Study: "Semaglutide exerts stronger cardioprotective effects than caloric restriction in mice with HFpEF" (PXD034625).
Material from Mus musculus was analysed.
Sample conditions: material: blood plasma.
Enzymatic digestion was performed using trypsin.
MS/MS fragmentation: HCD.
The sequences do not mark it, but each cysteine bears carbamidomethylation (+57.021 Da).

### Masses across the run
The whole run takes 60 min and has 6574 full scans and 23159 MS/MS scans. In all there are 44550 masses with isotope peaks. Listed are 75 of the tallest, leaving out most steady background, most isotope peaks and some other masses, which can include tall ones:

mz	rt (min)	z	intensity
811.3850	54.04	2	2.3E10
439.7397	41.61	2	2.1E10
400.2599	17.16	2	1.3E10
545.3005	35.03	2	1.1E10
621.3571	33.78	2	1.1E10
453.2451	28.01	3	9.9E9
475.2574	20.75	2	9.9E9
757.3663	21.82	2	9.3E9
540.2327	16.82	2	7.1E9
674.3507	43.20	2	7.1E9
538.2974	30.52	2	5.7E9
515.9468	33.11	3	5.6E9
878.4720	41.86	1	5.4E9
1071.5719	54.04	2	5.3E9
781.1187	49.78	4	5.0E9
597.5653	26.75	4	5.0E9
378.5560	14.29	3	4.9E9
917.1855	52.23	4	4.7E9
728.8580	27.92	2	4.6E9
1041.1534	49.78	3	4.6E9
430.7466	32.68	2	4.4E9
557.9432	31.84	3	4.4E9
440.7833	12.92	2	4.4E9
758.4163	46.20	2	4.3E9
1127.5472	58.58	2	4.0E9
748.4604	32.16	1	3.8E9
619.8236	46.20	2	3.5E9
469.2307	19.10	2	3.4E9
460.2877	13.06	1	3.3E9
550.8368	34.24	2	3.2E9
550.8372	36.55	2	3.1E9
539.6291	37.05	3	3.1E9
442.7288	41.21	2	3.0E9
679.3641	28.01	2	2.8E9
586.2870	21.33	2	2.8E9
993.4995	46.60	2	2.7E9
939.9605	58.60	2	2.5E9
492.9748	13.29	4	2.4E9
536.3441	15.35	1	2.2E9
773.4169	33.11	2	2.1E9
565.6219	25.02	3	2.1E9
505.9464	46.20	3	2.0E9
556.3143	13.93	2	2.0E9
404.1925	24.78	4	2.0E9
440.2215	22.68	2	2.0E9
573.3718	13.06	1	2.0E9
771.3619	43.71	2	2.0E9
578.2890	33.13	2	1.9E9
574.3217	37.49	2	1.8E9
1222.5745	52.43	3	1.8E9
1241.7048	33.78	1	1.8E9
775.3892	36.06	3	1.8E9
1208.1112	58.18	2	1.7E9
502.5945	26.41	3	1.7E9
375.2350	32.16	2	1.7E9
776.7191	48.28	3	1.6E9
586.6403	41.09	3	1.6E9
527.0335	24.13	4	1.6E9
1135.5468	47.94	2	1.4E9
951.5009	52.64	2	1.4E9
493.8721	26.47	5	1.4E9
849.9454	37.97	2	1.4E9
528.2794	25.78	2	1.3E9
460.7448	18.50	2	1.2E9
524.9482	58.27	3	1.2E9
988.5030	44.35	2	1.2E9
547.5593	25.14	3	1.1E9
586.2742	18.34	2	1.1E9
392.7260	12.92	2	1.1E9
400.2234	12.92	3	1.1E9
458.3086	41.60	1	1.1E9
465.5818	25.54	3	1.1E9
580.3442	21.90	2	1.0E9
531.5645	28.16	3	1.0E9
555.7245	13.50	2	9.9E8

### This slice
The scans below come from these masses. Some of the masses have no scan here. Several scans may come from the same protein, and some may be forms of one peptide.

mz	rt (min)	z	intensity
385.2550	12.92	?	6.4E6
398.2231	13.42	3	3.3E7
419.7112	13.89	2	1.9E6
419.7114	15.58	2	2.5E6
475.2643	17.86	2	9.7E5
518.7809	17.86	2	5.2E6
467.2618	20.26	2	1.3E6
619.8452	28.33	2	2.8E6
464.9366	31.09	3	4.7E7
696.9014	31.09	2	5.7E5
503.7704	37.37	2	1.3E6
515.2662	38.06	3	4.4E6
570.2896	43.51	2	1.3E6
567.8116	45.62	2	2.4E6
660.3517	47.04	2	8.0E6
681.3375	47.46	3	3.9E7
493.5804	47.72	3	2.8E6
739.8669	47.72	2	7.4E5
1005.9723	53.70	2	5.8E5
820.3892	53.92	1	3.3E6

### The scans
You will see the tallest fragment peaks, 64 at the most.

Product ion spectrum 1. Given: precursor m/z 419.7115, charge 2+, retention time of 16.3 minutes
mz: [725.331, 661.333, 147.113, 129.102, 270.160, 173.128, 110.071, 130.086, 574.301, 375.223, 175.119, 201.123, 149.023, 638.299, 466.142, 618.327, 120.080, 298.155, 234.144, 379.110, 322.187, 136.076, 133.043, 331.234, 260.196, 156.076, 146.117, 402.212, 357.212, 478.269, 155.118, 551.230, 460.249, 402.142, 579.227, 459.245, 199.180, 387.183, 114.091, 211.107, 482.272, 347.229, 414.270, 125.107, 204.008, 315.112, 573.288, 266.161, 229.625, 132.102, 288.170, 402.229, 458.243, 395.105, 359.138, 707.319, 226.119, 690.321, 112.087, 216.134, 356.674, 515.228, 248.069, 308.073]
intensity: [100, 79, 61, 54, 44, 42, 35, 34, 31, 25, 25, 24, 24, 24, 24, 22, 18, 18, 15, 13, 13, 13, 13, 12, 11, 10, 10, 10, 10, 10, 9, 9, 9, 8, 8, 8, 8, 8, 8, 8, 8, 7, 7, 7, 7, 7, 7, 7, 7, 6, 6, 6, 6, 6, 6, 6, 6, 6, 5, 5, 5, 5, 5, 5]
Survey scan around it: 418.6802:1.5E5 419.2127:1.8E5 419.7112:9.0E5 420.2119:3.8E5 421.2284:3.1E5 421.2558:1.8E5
Best candidate: LSCM(ox)AIK, 85%; or LSCM(ox)LAK, 10%
Protein: Biotinidase (Btd, Q8CIF4)
Fragment assignments, assuming the first:
129.102 y1-H2O
130.086 y1-NH3
133.043 Imm-C(cam)
147.113 y1
173.128 a2
201.123 b2
260.196 y2
331.234 y3
379.110 int CM(ox)A
395.105 int SCM(ox)
414.270 y4-CH4SO
466.142 int SCM(ox)A
478.269 y4
515.228 b5-CH4SO
551.230 a5
574.301 y5-CH4SO
579.227 b5
638.299 y5
661.333 y6-CH4SO
707.319 y6-H2O
725.331 y6

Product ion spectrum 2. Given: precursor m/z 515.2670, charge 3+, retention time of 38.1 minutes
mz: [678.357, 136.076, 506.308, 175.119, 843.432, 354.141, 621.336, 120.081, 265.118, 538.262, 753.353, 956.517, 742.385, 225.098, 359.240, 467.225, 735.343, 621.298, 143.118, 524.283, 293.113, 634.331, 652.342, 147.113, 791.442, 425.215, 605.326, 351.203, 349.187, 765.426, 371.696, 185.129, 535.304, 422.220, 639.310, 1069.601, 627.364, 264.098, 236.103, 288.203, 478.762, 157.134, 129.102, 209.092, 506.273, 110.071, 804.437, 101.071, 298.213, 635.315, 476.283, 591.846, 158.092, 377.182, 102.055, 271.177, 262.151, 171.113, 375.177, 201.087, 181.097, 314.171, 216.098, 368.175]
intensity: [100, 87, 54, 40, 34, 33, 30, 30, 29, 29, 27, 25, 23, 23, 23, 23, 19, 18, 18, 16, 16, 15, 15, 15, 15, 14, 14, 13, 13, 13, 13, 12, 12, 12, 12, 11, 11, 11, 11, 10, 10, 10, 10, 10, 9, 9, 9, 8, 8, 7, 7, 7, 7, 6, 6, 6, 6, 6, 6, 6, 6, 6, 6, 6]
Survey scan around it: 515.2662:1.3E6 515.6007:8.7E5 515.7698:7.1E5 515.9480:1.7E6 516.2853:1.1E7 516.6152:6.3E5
Best candidate: SHEIATNLGDFALR, 50%; or SHEIATNLGDFAIR, 50%
Protein: Alpha-1-antitrypsin 1-4 (Serpina1d, Q00897)
Fragment assignments, assuming the first:
102.055 Imm-E
110.071 Imm-H
120.081 Imm-F
143.118 int LG-CO
157.134 int IA-CO
158.092 y1-NH3
171.113 int LG
175.119 y1
185.129 int IA
216.098 int TN
225.098 b2
271.177 y2-NH3
288.203 y2
314.171 int EIA
354.141 b3
359.240 y3
368.175 b7-H2O^2+
377.182 b7^2+
467.225 b4
506.308 y4
538.262 b5
621.298 b6-H2O
621.336 y5
639.310 b6
678.357 y6
735.343 b7-H2O
753.353 b7
791.442 y7

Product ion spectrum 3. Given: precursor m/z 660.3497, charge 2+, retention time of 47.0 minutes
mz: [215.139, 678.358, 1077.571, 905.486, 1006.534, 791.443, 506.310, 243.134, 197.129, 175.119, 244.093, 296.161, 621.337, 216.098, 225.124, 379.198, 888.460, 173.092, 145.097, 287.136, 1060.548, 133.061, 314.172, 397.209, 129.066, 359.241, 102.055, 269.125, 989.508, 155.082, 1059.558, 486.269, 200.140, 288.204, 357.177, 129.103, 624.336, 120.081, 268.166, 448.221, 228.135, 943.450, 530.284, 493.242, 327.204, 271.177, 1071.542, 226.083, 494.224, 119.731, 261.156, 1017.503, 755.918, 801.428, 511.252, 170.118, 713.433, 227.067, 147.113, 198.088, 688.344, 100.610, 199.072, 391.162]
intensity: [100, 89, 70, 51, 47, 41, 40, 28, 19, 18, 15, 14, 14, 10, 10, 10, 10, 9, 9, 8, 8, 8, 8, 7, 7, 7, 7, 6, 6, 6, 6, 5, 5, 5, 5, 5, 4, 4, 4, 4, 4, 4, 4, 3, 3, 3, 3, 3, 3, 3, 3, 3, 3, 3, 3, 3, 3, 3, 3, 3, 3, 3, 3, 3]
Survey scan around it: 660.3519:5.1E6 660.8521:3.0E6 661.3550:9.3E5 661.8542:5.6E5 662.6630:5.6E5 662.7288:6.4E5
Best candidate: EIATNLGDFALR, 50%; or EIATNLGDFAIR, 50%
Protein: Alpha-1-antitrypsin 1-4 (Serpina1d, Q00897)
Fragment assignments, assuming the first:
102.055 a1
120.081 Imm-F
145.097 int AT-CO
155.082 int AT-H2O
173.092 int AT
175.119 y1
198.088 int TN-H2O
200.140 int NL-CO
215.139 a2
216.098 int TN
225.124 b2-H2O
228.135 int NL
243.134 b2
269.125 int ATN-H2O
271.177 y2-NH3
287.136 int ATN
288.204 y2
296.161 b3-H2O
314.172 b3
359.241 y3
391.162 int GDFA
397.209 b4-H2O
506.310 y4
511.252 b5-H2O
530.284 y10-H2O^2+
621.337 y5
624.336 b6-H2O
678.358 y6
791.443 y7
888.460 y8-NH3
905.486 y8
943.450 b9-H2O
989.508 y9-NH3
1006.534 y9
1059.558 y10-H2O
1060.548 y10-NH3
1077.571 y10

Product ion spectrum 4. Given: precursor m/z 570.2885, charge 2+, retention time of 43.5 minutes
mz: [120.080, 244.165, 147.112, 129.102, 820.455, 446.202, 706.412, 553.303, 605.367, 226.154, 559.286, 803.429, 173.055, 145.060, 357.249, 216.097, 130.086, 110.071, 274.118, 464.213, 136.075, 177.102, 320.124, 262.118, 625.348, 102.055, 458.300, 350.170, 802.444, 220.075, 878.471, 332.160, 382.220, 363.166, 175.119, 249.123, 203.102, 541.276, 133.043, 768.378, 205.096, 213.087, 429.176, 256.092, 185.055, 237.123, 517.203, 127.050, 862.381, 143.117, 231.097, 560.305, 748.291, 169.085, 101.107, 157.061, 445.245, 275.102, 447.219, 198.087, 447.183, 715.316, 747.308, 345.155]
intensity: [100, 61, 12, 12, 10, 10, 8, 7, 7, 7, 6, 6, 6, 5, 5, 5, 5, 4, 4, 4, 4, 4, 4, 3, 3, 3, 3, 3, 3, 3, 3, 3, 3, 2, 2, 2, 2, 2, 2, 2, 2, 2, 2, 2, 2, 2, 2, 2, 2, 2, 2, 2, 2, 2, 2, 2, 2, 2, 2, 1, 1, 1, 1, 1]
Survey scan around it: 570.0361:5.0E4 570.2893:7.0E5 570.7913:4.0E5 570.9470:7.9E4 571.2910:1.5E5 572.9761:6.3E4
Best candidate: DGFNTFTIPK, 99%
Protein: Major urinary protein 11 (Mup11, P04938) (or a close relative)
Fragment assignments:
101.107 Imm-K
120.080 Imm-F
129.102 y1-H2O
130.086 y1-NH3
145.060 a2
147.112 y1
173.055 b2
177.102 int GF-CO
198.087 int NT-H2O
205.096 int GF
216.097 int NT
226.154 y2-H2O
244.165 y2
249.123 int TF
262.118 int FN
320.124 b3
332.160 int TFT-H2O
345.155 int FNT-H2O
350.170 int TFT
357.249 y3
363.166 int FNT
458.300 y4
464.213 int NTFT
517.203 b5-H2O
605.367 y5
706.412 y6
802.444 y7-H2O
803.429 y7-NH3
820.455 y7

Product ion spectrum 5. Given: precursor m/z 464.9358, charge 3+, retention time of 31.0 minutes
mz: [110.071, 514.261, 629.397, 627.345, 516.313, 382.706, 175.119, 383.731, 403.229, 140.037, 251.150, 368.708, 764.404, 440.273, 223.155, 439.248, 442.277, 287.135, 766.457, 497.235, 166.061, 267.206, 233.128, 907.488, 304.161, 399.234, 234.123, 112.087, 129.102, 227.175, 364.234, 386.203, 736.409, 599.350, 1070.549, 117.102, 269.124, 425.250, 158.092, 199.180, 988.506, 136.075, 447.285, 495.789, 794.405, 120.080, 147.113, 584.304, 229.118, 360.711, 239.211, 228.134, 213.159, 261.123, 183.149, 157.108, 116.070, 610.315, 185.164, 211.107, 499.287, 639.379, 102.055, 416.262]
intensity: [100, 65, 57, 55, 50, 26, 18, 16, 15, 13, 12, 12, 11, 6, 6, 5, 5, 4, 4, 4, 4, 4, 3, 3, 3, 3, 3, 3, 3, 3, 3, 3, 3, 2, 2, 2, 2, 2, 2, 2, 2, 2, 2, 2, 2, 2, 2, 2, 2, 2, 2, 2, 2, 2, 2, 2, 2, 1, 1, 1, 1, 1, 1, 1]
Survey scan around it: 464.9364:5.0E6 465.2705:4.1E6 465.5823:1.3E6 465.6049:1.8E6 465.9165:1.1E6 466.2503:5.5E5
Best candidate: RIEDLHLLVER, 99%
Protein: Autotaxin (Enpp2, Q9R1E6)
Fragment assignments:
102.055 Imm-E
110.071 Imm-H
112.087 Imm-R-NH3
157.108 y1-H2O
158.092 y1-NH3
175.119 y1
185.164 int LV-CO
199.180 int LL-CO
213.159 int LV
223.155 int LH-CO
227.175 int LL
229.118 int DL
251.150 int LH
287.135 y2-NH3
304.161 y2
364.234 int LHL
382.706 b6^2+
383.731 y6^2+
386.203 y3-NH3
399.234 b3
403.229 y3
439.248 b7^2+
440.273 y7^2+
495.789 b8^2+
497.235 b4-NH3
499.287 y4-NH3
514.261 b4
516.313 y4
599.350 a5
610.315 b5-NH3
627.345 b5
629.397 y5
736.409 a6
764.404 b6
766.457 y6

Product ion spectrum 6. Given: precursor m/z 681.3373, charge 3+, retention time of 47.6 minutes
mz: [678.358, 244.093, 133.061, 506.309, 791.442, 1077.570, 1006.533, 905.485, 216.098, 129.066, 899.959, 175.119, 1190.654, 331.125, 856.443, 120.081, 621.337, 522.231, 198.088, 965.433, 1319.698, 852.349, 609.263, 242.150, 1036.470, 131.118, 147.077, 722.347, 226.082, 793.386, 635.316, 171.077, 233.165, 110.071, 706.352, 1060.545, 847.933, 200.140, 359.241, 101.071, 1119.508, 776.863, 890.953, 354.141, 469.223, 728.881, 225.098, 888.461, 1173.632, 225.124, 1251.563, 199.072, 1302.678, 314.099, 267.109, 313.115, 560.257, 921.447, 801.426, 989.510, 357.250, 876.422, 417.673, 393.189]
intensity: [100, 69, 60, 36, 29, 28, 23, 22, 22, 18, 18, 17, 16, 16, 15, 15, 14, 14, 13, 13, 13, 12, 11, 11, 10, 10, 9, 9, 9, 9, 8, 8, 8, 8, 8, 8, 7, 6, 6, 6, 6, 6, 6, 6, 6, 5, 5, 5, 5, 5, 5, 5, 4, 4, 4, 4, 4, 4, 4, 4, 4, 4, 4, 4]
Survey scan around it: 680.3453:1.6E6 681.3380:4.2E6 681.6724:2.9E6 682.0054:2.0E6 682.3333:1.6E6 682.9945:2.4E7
Best candidate: DQSPASHEIATNLGDFALR, 50%; or DQSPASHEIATNLGDFAIR, 50%
Protein: Alpha-1-antitrypsin 1-4 (Serpina1d, Q00897)
Fragment assignments, assuming the first:
101.071 Imm-Q
110.071 Imm-H
120.081 Imm-F
175.119 y1
216.098 a2
225.098 int SH
226.082 b2-H2O
244.093 b2
267.109 int HE
313.115 b3-H2O
314.099 b3-NH3
331.125 b3
354.141 int SHE
359.241 y3
393.189 int PASH
417.673 b8-H2O^2+
506.309 y4
522.231 int PASHE
560.257 b11-H2O^2+
621.337 y5
635.316 int PASHEI
678.358 y6
728.881 y13^2+
791.442 y7
847.933 y16-NH3^2+
852.349 b8
856.443 y16^2+
888.461 y8-NH3
890.953 y17-H2O^2+
899.959 y17^2+
905.485 y8
965.433 b9
989.510 y9-NH3
1006.533 y9
1036.470 b10
1060.545 y10-NH3
1077.570 y10
1119.508 b11-H2O
1173.632 y11-NH3
1190.654 y11
1251.563 b12
1302.678 y12-NH3
1319.698 y12

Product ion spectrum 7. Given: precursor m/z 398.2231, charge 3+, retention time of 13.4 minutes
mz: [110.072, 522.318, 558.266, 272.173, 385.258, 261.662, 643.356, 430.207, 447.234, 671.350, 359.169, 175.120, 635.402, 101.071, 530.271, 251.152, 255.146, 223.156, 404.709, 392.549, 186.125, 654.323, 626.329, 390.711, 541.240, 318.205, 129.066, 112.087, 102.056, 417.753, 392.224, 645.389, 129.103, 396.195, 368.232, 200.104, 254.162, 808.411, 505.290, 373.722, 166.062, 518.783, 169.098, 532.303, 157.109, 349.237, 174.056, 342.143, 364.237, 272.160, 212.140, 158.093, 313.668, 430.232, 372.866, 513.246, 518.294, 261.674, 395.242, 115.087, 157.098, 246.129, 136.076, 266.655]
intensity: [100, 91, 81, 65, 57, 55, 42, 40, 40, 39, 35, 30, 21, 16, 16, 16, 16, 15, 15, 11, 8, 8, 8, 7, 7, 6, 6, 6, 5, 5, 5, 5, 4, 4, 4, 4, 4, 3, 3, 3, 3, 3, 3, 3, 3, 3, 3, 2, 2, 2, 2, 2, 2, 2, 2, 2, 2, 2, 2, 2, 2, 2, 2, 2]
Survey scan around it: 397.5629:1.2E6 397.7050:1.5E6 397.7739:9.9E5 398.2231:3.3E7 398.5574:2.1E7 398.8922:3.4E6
Best candidate: RSDAQIHIPR, 99%
Protein: Alpha-1-antitrypsin 1-4 (Serpina1d, Q00897)
Fragment assignments:
101.071 Imm-Q
110.072 Imm-H
112.087 Imm-R-NH3
157.109 y1-H2O
158.093 y1-NH3
175.120 y1
200.104 int AQ
223.156 int IH-CO
251.152 int IH
254.162 y2-H2O
255.146 y2-NH3
261.662 y4^2+
272.173 y2
318.205 y5^2+
342.143 b3-NH3
359.169 b3
364.237 int IHI
368.232 y3-NH3
373.722 y6-NH3^2+
385.258 y3
392.224 prec-H2O^3+
392.549 prec-NH3^3+
396.195 b7-NH3^2+
404.709 b7^2+
417.753 y7^2+
430.207 b4
505.290 y4-NH3
518.783 y9^2+
522.318 y4
530.271 a5
541.240 b5-NH3
558.266 b5
635.402 y5
643.356 a6
654.323 b6-NH3
671.350 b6
808.411 b7

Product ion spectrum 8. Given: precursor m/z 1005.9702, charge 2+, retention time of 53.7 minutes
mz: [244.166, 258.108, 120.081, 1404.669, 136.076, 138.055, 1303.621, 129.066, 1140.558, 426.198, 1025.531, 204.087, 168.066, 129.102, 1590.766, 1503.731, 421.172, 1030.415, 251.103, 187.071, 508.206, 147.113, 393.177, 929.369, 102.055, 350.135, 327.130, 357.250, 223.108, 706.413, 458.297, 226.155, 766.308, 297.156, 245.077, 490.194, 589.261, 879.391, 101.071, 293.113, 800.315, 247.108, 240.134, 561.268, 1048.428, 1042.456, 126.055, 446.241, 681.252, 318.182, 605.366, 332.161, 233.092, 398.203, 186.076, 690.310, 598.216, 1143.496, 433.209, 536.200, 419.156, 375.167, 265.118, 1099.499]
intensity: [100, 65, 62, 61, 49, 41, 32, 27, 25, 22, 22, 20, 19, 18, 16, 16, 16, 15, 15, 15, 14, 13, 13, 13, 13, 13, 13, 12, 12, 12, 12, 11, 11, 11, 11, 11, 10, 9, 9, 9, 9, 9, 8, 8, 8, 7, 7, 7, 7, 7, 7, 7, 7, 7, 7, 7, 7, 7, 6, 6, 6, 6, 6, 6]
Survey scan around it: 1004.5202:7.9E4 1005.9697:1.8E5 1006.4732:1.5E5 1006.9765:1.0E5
Against scan 4, this peptide measures about 871.36 Da heavier. Shared peaks include that scan's y1, y2, y3, y4, y5 and y6.
Best candidate: AGEYSVTYDGFN(deam)TFTIPK, 95%
Protein: Major urinary protein 11 (Mup11, P04938) (or a close relative)
Fragment assignments:
101.071 a2
102.055 Imm-E
120.081 Imm-F
129.066 b2
129.102 y1-H2O
136.076 Imm-Y
147.113 y1
187.071 int GE
223.108 int YS-CO
226.155 y2-H2O
233.092 int YS-H2O
244.166 y2
247.108 int TY-H2O
251.103 int YS
258.108 b3
265.118 int TY
293.113 int EY
350.135 int GEY
357.250 y3
393.177 a4
421.172 b4
458.297 y4
490.194 b5-H2O
508.206 b5
589.261 b6-H2O
605.366 y5
690.310 b7-H2O
706.413 y6
1025.531 y9
1140.558 y10
1303.621 y11
1404.669 y12
1503.731 y13
1590.766 y14

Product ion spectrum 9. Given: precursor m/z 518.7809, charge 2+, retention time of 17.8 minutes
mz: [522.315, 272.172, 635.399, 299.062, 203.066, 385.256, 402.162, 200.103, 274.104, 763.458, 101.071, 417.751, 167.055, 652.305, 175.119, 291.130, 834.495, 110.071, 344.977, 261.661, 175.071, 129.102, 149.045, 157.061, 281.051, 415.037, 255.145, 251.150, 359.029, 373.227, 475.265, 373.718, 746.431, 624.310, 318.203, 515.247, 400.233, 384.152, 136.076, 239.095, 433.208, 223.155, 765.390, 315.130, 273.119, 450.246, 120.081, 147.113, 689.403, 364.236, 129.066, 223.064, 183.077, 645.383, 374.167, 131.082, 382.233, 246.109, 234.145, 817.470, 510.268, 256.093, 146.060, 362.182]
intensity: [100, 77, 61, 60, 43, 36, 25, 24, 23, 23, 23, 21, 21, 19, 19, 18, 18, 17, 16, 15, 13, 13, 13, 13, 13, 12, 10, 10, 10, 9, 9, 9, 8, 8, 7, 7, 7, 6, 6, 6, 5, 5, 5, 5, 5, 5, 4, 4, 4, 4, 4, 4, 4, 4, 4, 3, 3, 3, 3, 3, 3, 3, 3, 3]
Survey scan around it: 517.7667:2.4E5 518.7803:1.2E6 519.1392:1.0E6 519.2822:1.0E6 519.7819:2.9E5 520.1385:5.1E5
Compared with scan 7, the neutral mass is about 156.10 Da lighter. Shared peaks include that scan's y1, y2, y3, y4, y4^2+, y5, y5^2+ and y7^2+. Moved by the same mass: that scan's b3 to 203.066 (b2 here), b4 to 274.104 (b3 here), b5 to 402.162 (b4 here), b6 to 515.247 (b5 here), b7 to 652.305 (b6 here).
Best candidate: SDAQIHIPR, 99%
Protein: Alpha-1-antitrypsin 1-4 (Serpina1d, Q00897)
Fragment assignments:
101.071 Imm-Q
110.071 Imm-H
175.071 a2
175.119 y1
200.103 int AQ
203.066 b2
223.155 int IH-CO
246.109 a3
251.150 int IH
255.145 y2-NH3
256.093 b3-H2O
261.661 y4^2+
272.172 y2
274.104 b3
315.130 int DAQ
318.203 y5^2+
364.236 int IHI
373.718 y6-NH3^2+
374.167 a4
382.233 y6^2+
384.152 b4-H2O
385.256 y3
402.162 b4
417.751 y7^2+
450.246 int AQIH
475.265 y8^2+
510.268 prec-NH3^2+
515.247 b5
522.315 y4
624.310 a6
635.399 y5
652.305 b6
746.431 y6-NH3
763.458 y6
765.390 b7
817.470 y7-NH3
834.495 y7

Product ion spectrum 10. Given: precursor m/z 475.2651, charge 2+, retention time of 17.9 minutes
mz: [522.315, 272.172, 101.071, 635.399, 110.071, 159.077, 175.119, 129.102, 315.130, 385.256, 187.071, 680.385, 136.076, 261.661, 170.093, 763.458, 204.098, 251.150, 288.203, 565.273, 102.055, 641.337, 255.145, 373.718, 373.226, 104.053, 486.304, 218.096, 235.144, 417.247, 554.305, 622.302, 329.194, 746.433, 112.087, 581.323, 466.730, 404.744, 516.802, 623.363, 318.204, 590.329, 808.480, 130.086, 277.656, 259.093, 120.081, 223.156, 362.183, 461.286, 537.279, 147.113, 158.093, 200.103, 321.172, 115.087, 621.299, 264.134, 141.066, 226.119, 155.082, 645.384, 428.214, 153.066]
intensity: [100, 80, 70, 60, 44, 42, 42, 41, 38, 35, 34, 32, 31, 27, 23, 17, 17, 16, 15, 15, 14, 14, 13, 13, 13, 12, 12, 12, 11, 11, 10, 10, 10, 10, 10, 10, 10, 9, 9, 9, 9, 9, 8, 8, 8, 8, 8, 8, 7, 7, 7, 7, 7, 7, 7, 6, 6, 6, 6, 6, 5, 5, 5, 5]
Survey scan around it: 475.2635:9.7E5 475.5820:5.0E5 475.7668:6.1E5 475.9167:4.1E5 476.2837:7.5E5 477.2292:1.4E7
Compared with scan 9, the neutral mass is about 87.03 Da lighter. The two peak together, so the shorter may have broken off the longer in the ion source. Shared peaks include scan 9's y1, y2, y3, y4, y4^2+, y5, y5^2+ and y6. Shifted by that mass: scan 9's b3 to 187.071 (b2 here), b4 to 315.130 (b3 here), b5 to 428.214 (b4 here), b6 to 565.273 (b5 here).
Best candidate: DAQIHIPR, 99%
Protein: Alpha-1-antitrypsin 1-4 (Serpina1d, Q00897)
Fragment assignments:
101.071 Imm-Q
110.071 Imm-H
112.087 Imm-R-NH3
158.093 y1-NH3
159.077 a2
175.119 y1
187.071 b2
200.103 int AQ
223.156 int IH-CO
251.150 int IH
255.145 y2-NH3
261.661 y4^2+
272.172 y2
315.130 b3
318.204 y5^2+
373.718 y6-NH3^2+
385.256 y3
428.214 b4
461.286 int IHIP
522.315 y4
537.279 a5
565.273 b5
635.399 y5
746.433 y6-NH3
763.458 y6

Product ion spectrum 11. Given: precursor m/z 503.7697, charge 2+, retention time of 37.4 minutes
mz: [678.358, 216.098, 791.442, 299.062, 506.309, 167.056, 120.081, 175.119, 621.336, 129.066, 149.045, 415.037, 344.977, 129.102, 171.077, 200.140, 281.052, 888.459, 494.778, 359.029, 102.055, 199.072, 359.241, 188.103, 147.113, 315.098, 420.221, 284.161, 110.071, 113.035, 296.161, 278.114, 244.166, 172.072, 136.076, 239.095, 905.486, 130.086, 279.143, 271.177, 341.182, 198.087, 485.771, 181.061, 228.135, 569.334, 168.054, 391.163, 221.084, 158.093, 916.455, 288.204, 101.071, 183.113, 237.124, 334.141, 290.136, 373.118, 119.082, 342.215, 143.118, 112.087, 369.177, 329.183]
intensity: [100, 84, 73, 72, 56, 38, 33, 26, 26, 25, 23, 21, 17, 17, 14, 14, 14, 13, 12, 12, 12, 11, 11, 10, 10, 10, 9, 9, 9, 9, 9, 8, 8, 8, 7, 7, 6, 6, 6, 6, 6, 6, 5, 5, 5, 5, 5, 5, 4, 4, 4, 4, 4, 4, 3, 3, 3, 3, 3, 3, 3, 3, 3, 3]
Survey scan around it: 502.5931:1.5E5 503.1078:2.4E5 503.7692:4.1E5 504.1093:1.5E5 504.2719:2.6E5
Best candidate: TNLGDFALR, 50%; or TNLGDFAIR, 50%
Protein: Alpha-1-antitrypsin 1-4 (Serpina1d, Q00897)
Fragment assignments, assuming the first:
112.087 Imm-R-NH3
120.081 Imm-F
158.093 y1-NH3
175.119 y1
188.103 a2
198.087 b2-H2O
199.072 b2-NH3
200.140 int NL-CO
216.098 b2
228.135 int NL
271.177 y2-NH3
288.204 y2
329.183 b3
334.141 int DFA
342.215 y3-NH3
359.241 y3
369.177 b4-NH3
391.163 int GDFA
506.309 y4
621.336 y5
678.358 y6
791.442 y7
888.459 y8-NH3
905.486 y8

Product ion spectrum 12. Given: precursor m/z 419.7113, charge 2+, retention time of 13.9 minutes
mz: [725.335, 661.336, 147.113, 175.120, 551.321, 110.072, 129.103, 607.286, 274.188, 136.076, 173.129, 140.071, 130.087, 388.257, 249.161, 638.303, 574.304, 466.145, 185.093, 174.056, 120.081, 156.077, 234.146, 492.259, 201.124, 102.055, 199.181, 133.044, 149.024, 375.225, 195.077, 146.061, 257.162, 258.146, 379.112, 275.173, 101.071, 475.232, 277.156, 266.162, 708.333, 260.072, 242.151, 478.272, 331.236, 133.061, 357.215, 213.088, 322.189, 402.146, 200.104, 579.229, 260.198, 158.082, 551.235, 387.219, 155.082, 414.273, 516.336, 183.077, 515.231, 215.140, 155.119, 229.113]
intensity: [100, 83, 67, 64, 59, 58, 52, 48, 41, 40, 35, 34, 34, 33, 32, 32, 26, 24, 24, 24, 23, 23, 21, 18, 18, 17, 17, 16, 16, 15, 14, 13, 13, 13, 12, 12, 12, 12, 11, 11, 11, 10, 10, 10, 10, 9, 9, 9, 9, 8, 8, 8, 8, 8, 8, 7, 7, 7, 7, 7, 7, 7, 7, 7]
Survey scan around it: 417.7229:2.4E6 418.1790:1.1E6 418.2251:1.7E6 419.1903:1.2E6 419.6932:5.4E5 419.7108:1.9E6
The same precursor as scan 1, but 2 min earlier. Shared peaks include scan 1's b2, b5, y1, y2, y3, y4, y5 and y6.
Best candidate: LSCM(ox)AIK, 90%; or LSCM(ox)LAK, 5%
Protein: Biotinidase (Btd, Q8CIF4)
Fragment assignments, assuming the first:
129.103 y1-H2O
130.087 y1-NH3
133.044 Imm-C(cam)
147.113 y1
173.129 a2
201.124 b2
260.198 y2
331.236 y3
379.112 int CM(ox)A
414.273 y4-CH4SO
466.145 int SCM(ox)A
478.272 y4
515.231 b5-CH4SO
551.235 a5
574.304 y5-CH4SO
579.229 b5
638.303 y5
661.336 y6-CH4SO
725.335 y6

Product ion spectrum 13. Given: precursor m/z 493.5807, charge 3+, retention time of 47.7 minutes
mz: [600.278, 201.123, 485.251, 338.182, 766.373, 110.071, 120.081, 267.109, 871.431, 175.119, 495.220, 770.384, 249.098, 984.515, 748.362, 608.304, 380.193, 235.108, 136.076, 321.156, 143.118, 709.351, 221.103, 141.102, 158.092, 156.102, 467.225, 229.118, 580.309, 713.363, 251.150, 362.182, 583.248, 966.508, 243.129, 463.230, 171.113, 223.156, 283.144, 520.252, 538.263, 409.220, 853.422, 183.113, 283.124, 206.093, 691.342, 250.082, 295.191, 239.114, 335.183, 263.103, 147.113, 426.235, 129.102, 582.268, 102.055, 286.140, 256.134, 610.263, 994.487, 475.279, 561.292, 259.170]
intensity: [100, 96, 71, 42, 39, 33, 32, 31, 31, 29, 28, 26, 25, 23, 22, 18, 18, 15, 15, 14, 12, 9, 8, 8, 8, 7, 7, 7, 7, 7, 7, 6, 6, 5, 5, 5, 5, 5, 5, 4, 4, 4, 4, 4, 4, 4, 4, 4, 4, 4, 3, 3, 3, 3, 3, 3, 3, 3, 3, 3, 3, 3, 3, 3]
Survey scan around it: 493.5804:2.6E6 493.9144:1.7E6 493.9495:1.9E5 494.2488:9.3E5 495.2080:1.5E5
Best candidate: DIEHLTGLDFYR, 99%
Protein: Autotaxin (Enpp2, Q9R1E6)
Fragment assignments:
102.055 Imm-E
110.071 Imm-H
120.081 Imm-F
136.076 Imm-Y
143.118 int GL-CO
158.092 y1-NH3
171.113 int GL
175.119 y1
201.123 a2
223.156 int HL-CO
229.118 b2
235.108 int DF-CO
239.114 int EH-CO
243.129 y3^2+
249.098 int EH-H2O
251.150 int HL
263.103 int DF
267.109 int EH
286.140 int GLD
321.156 y2-NH3
338.182 y2
362.182 int IEH-H2O
380.193 int IEH
409.220 int HLTG
467.225 a4
485.251 y3
495.220 b4
561.292 y9^2+
580.309 a5
582.268 y4-H2O
583.248 y4-NH3
600.278 y4
608.304 b5
691.342 b6-H2O
709.351 b6
713.363 y5
748.362 b7-H2O
766.373 b7
770.384 y6
853.422 y7-H2O
871.431 y7
966.508 y8-H2O
984.515 y8
994.487 b9

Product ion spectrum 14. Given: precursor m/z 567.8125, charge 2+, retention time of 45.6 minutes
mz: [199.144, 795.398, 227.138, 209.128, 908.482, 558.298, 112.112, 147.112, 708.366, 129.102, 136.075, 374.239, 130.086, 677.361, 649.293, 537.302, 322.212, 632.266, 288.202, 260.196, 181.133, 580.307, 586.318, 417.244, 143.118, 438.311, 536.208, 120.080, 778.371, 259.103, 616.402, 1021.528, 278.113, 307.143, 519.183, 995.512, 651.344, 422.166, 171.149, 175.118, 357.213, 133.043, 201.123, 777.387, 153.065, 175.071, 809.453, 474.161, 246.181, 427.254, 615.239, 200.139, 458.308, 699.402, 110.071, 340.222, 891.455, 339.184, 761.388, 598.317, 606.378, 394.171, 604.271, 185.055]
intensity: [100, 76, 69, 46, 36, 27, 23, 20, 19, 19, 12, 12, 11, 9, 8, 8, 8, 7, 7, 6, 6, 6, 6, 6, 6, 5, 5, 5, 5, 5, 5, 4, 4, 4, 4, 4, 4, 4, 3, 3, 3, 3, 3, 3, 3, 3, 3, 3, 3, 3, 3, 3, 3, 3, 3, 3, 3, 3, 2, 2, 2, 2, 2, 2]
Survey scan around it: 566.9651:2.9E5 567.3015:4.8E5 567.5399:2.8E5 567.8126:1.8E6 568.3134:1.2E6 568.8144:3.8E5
Best candidate: (+26)-LSISGNYNLK, 75%; or anything else, 25%
Protein: Alpha-1-antitrypsin 1-4 (Serpina1d, Q00897), if the peptide is right
Fragment assignments:
112.112 a1
129.102 y1-H2O
130.086 y1-NH3
136.075 Imm-Y
147.112 y1
199.144 a2
201.123 int SI
209.128 b2-H2O
227.138 b2
259.103 int SGN
260.196 y2
278.113 int NY
322.212 b3-H2O
340.222 b3
357.213 y3-NH3
374.239 y3
422.166 int SGNY
427.254 b4
537.302 y4
580.307 b6-H2O
598.317 b6
651.344 y5
708.366 y6
761.388 b7
777.387 y7-H2O
778.371 y7-NH3
795.398 y7
891.455 y8-NH3
908.482 y8
995.512 y9

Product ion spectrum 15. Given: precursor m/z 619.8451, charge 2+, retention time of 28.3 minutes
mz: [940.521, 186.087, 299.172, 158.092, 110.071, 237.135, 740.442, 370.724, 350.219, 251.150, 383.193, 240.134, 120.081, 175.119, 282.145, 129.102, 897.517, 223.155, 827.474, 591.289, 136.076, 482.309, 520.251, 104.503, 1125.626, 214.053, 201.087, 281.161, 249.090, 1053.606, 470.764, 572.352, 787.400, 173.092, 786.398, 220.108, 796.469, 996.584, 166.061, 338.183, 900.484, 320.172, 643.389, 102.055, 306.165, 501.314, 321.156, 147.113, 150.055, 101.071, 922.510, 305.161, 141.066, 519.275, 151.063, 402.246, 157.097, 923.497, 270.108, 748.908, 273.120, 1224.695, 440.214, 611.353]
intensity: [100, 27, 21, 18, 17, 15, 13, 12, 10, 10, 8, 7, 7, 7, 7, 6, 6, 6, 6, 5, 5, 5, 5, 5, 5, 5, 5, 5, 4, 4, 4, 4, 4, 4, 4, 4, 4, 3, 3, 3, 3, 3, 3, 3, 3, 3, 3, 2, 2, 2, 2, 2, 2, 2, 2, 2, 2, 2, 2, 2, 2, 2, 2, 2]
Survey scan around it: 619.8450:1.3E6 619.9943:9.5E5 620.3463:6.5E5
Best candidate: NALP(ox)SPAAVAGVR, 90%
Protein: Collectin-11 (Colec11, A0A1Y7VKG6)
Fragment assignments:
129.102 int GV-CO
157.097 int GV
158.092 a2
173.092 int P(ox)S-CO
175.119 y1
186.087 b2
201.087 int P(ox)S
240.134 int PAA
281.161 b3-H2O
282.145 b3-NH3
299.172 b3
370.724 y8^2+
402.246 y4
440.214 int P(ox)SPAA
470.764 y10^2+
501.314 y5
572.352 y6
643.389 y7
740.442 y8
827.474 y9
922.510 y10-H2O
923.497 y10-NH3
940.521 y10
1053.606 y11

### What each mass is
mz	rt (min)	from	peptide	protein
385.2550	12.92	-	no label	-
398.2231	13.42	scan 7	RSDAQIHIPR	Serpina1d
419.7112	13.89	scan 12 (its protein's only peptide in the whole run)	LSCM(ox)AIK	Btd (rests on one peptide)
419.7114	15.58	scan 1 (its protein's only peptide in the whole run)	LSCM(ox)AIK	Btd (rests on one peptide)
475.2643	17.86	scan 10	DAQIHIPR	Serpina1d
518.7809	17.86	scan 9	SDAQIHIPR	Serpina1d
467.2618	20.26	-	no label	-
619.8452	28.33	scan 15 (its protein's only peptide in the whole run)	NALP(ox)SPAAVAGVR	Colec11 (rests on one peptide)
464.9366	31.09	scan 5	RIEDLHLLVER	Enpp2
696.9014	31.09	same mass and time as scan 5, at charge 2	RIEDLHLLVER	Enpp2
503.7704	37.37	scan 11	TNLGDFALR (I or L uncertain)	Serpina1d
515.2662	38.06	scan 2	SHEIATNLGDFALR (I or L uncertain)	Serpina1d
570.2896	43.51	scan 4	DGFNTFTIPK	Mup11 (or a close relative)
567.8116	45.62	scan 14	(+26)-LSISGNYNLK (uncertain)	Serpina1d, if the peptide is right
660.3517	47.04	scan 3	EIATNLGDFALR (I or L uncertain)	Serpina1d
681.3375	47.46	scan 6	DQSPASHEIATNLGDFALR (I or L uncertain)	Serpina1d
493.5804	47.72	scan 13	DIEHLTGLDFYR	Enpp2
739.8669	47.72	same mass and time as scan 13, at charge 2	DIEHLTGLDFYR	Enpp2
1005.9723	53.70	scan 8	AGEYSVTYDGFN(deam)TFTIPK	Mup11 (or a close relative)
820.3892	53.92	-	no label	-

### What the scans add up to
- Scans 2, 3, 6, 7, 9, 10 and 11: 7 peptides of Alpha-1-antitrypsin 1-4 (Serpina1d, Q00897). These scans cover residues 36-54 and 299-308 of its 413 residues. Scan 14 may belong here too.
- Scans 4 and 8: 2 peptides of Major urinary protein 11 (Mup11, P04938). These scans cover residues 96-113 of its 181 residues. Each could also come from a close relative.
- Scans 5 and 13: 2 peptides of Autotaxin (Enpp2, Q9R1E6). These scans cover residues 439-449 and 828-839 of its 862 residues.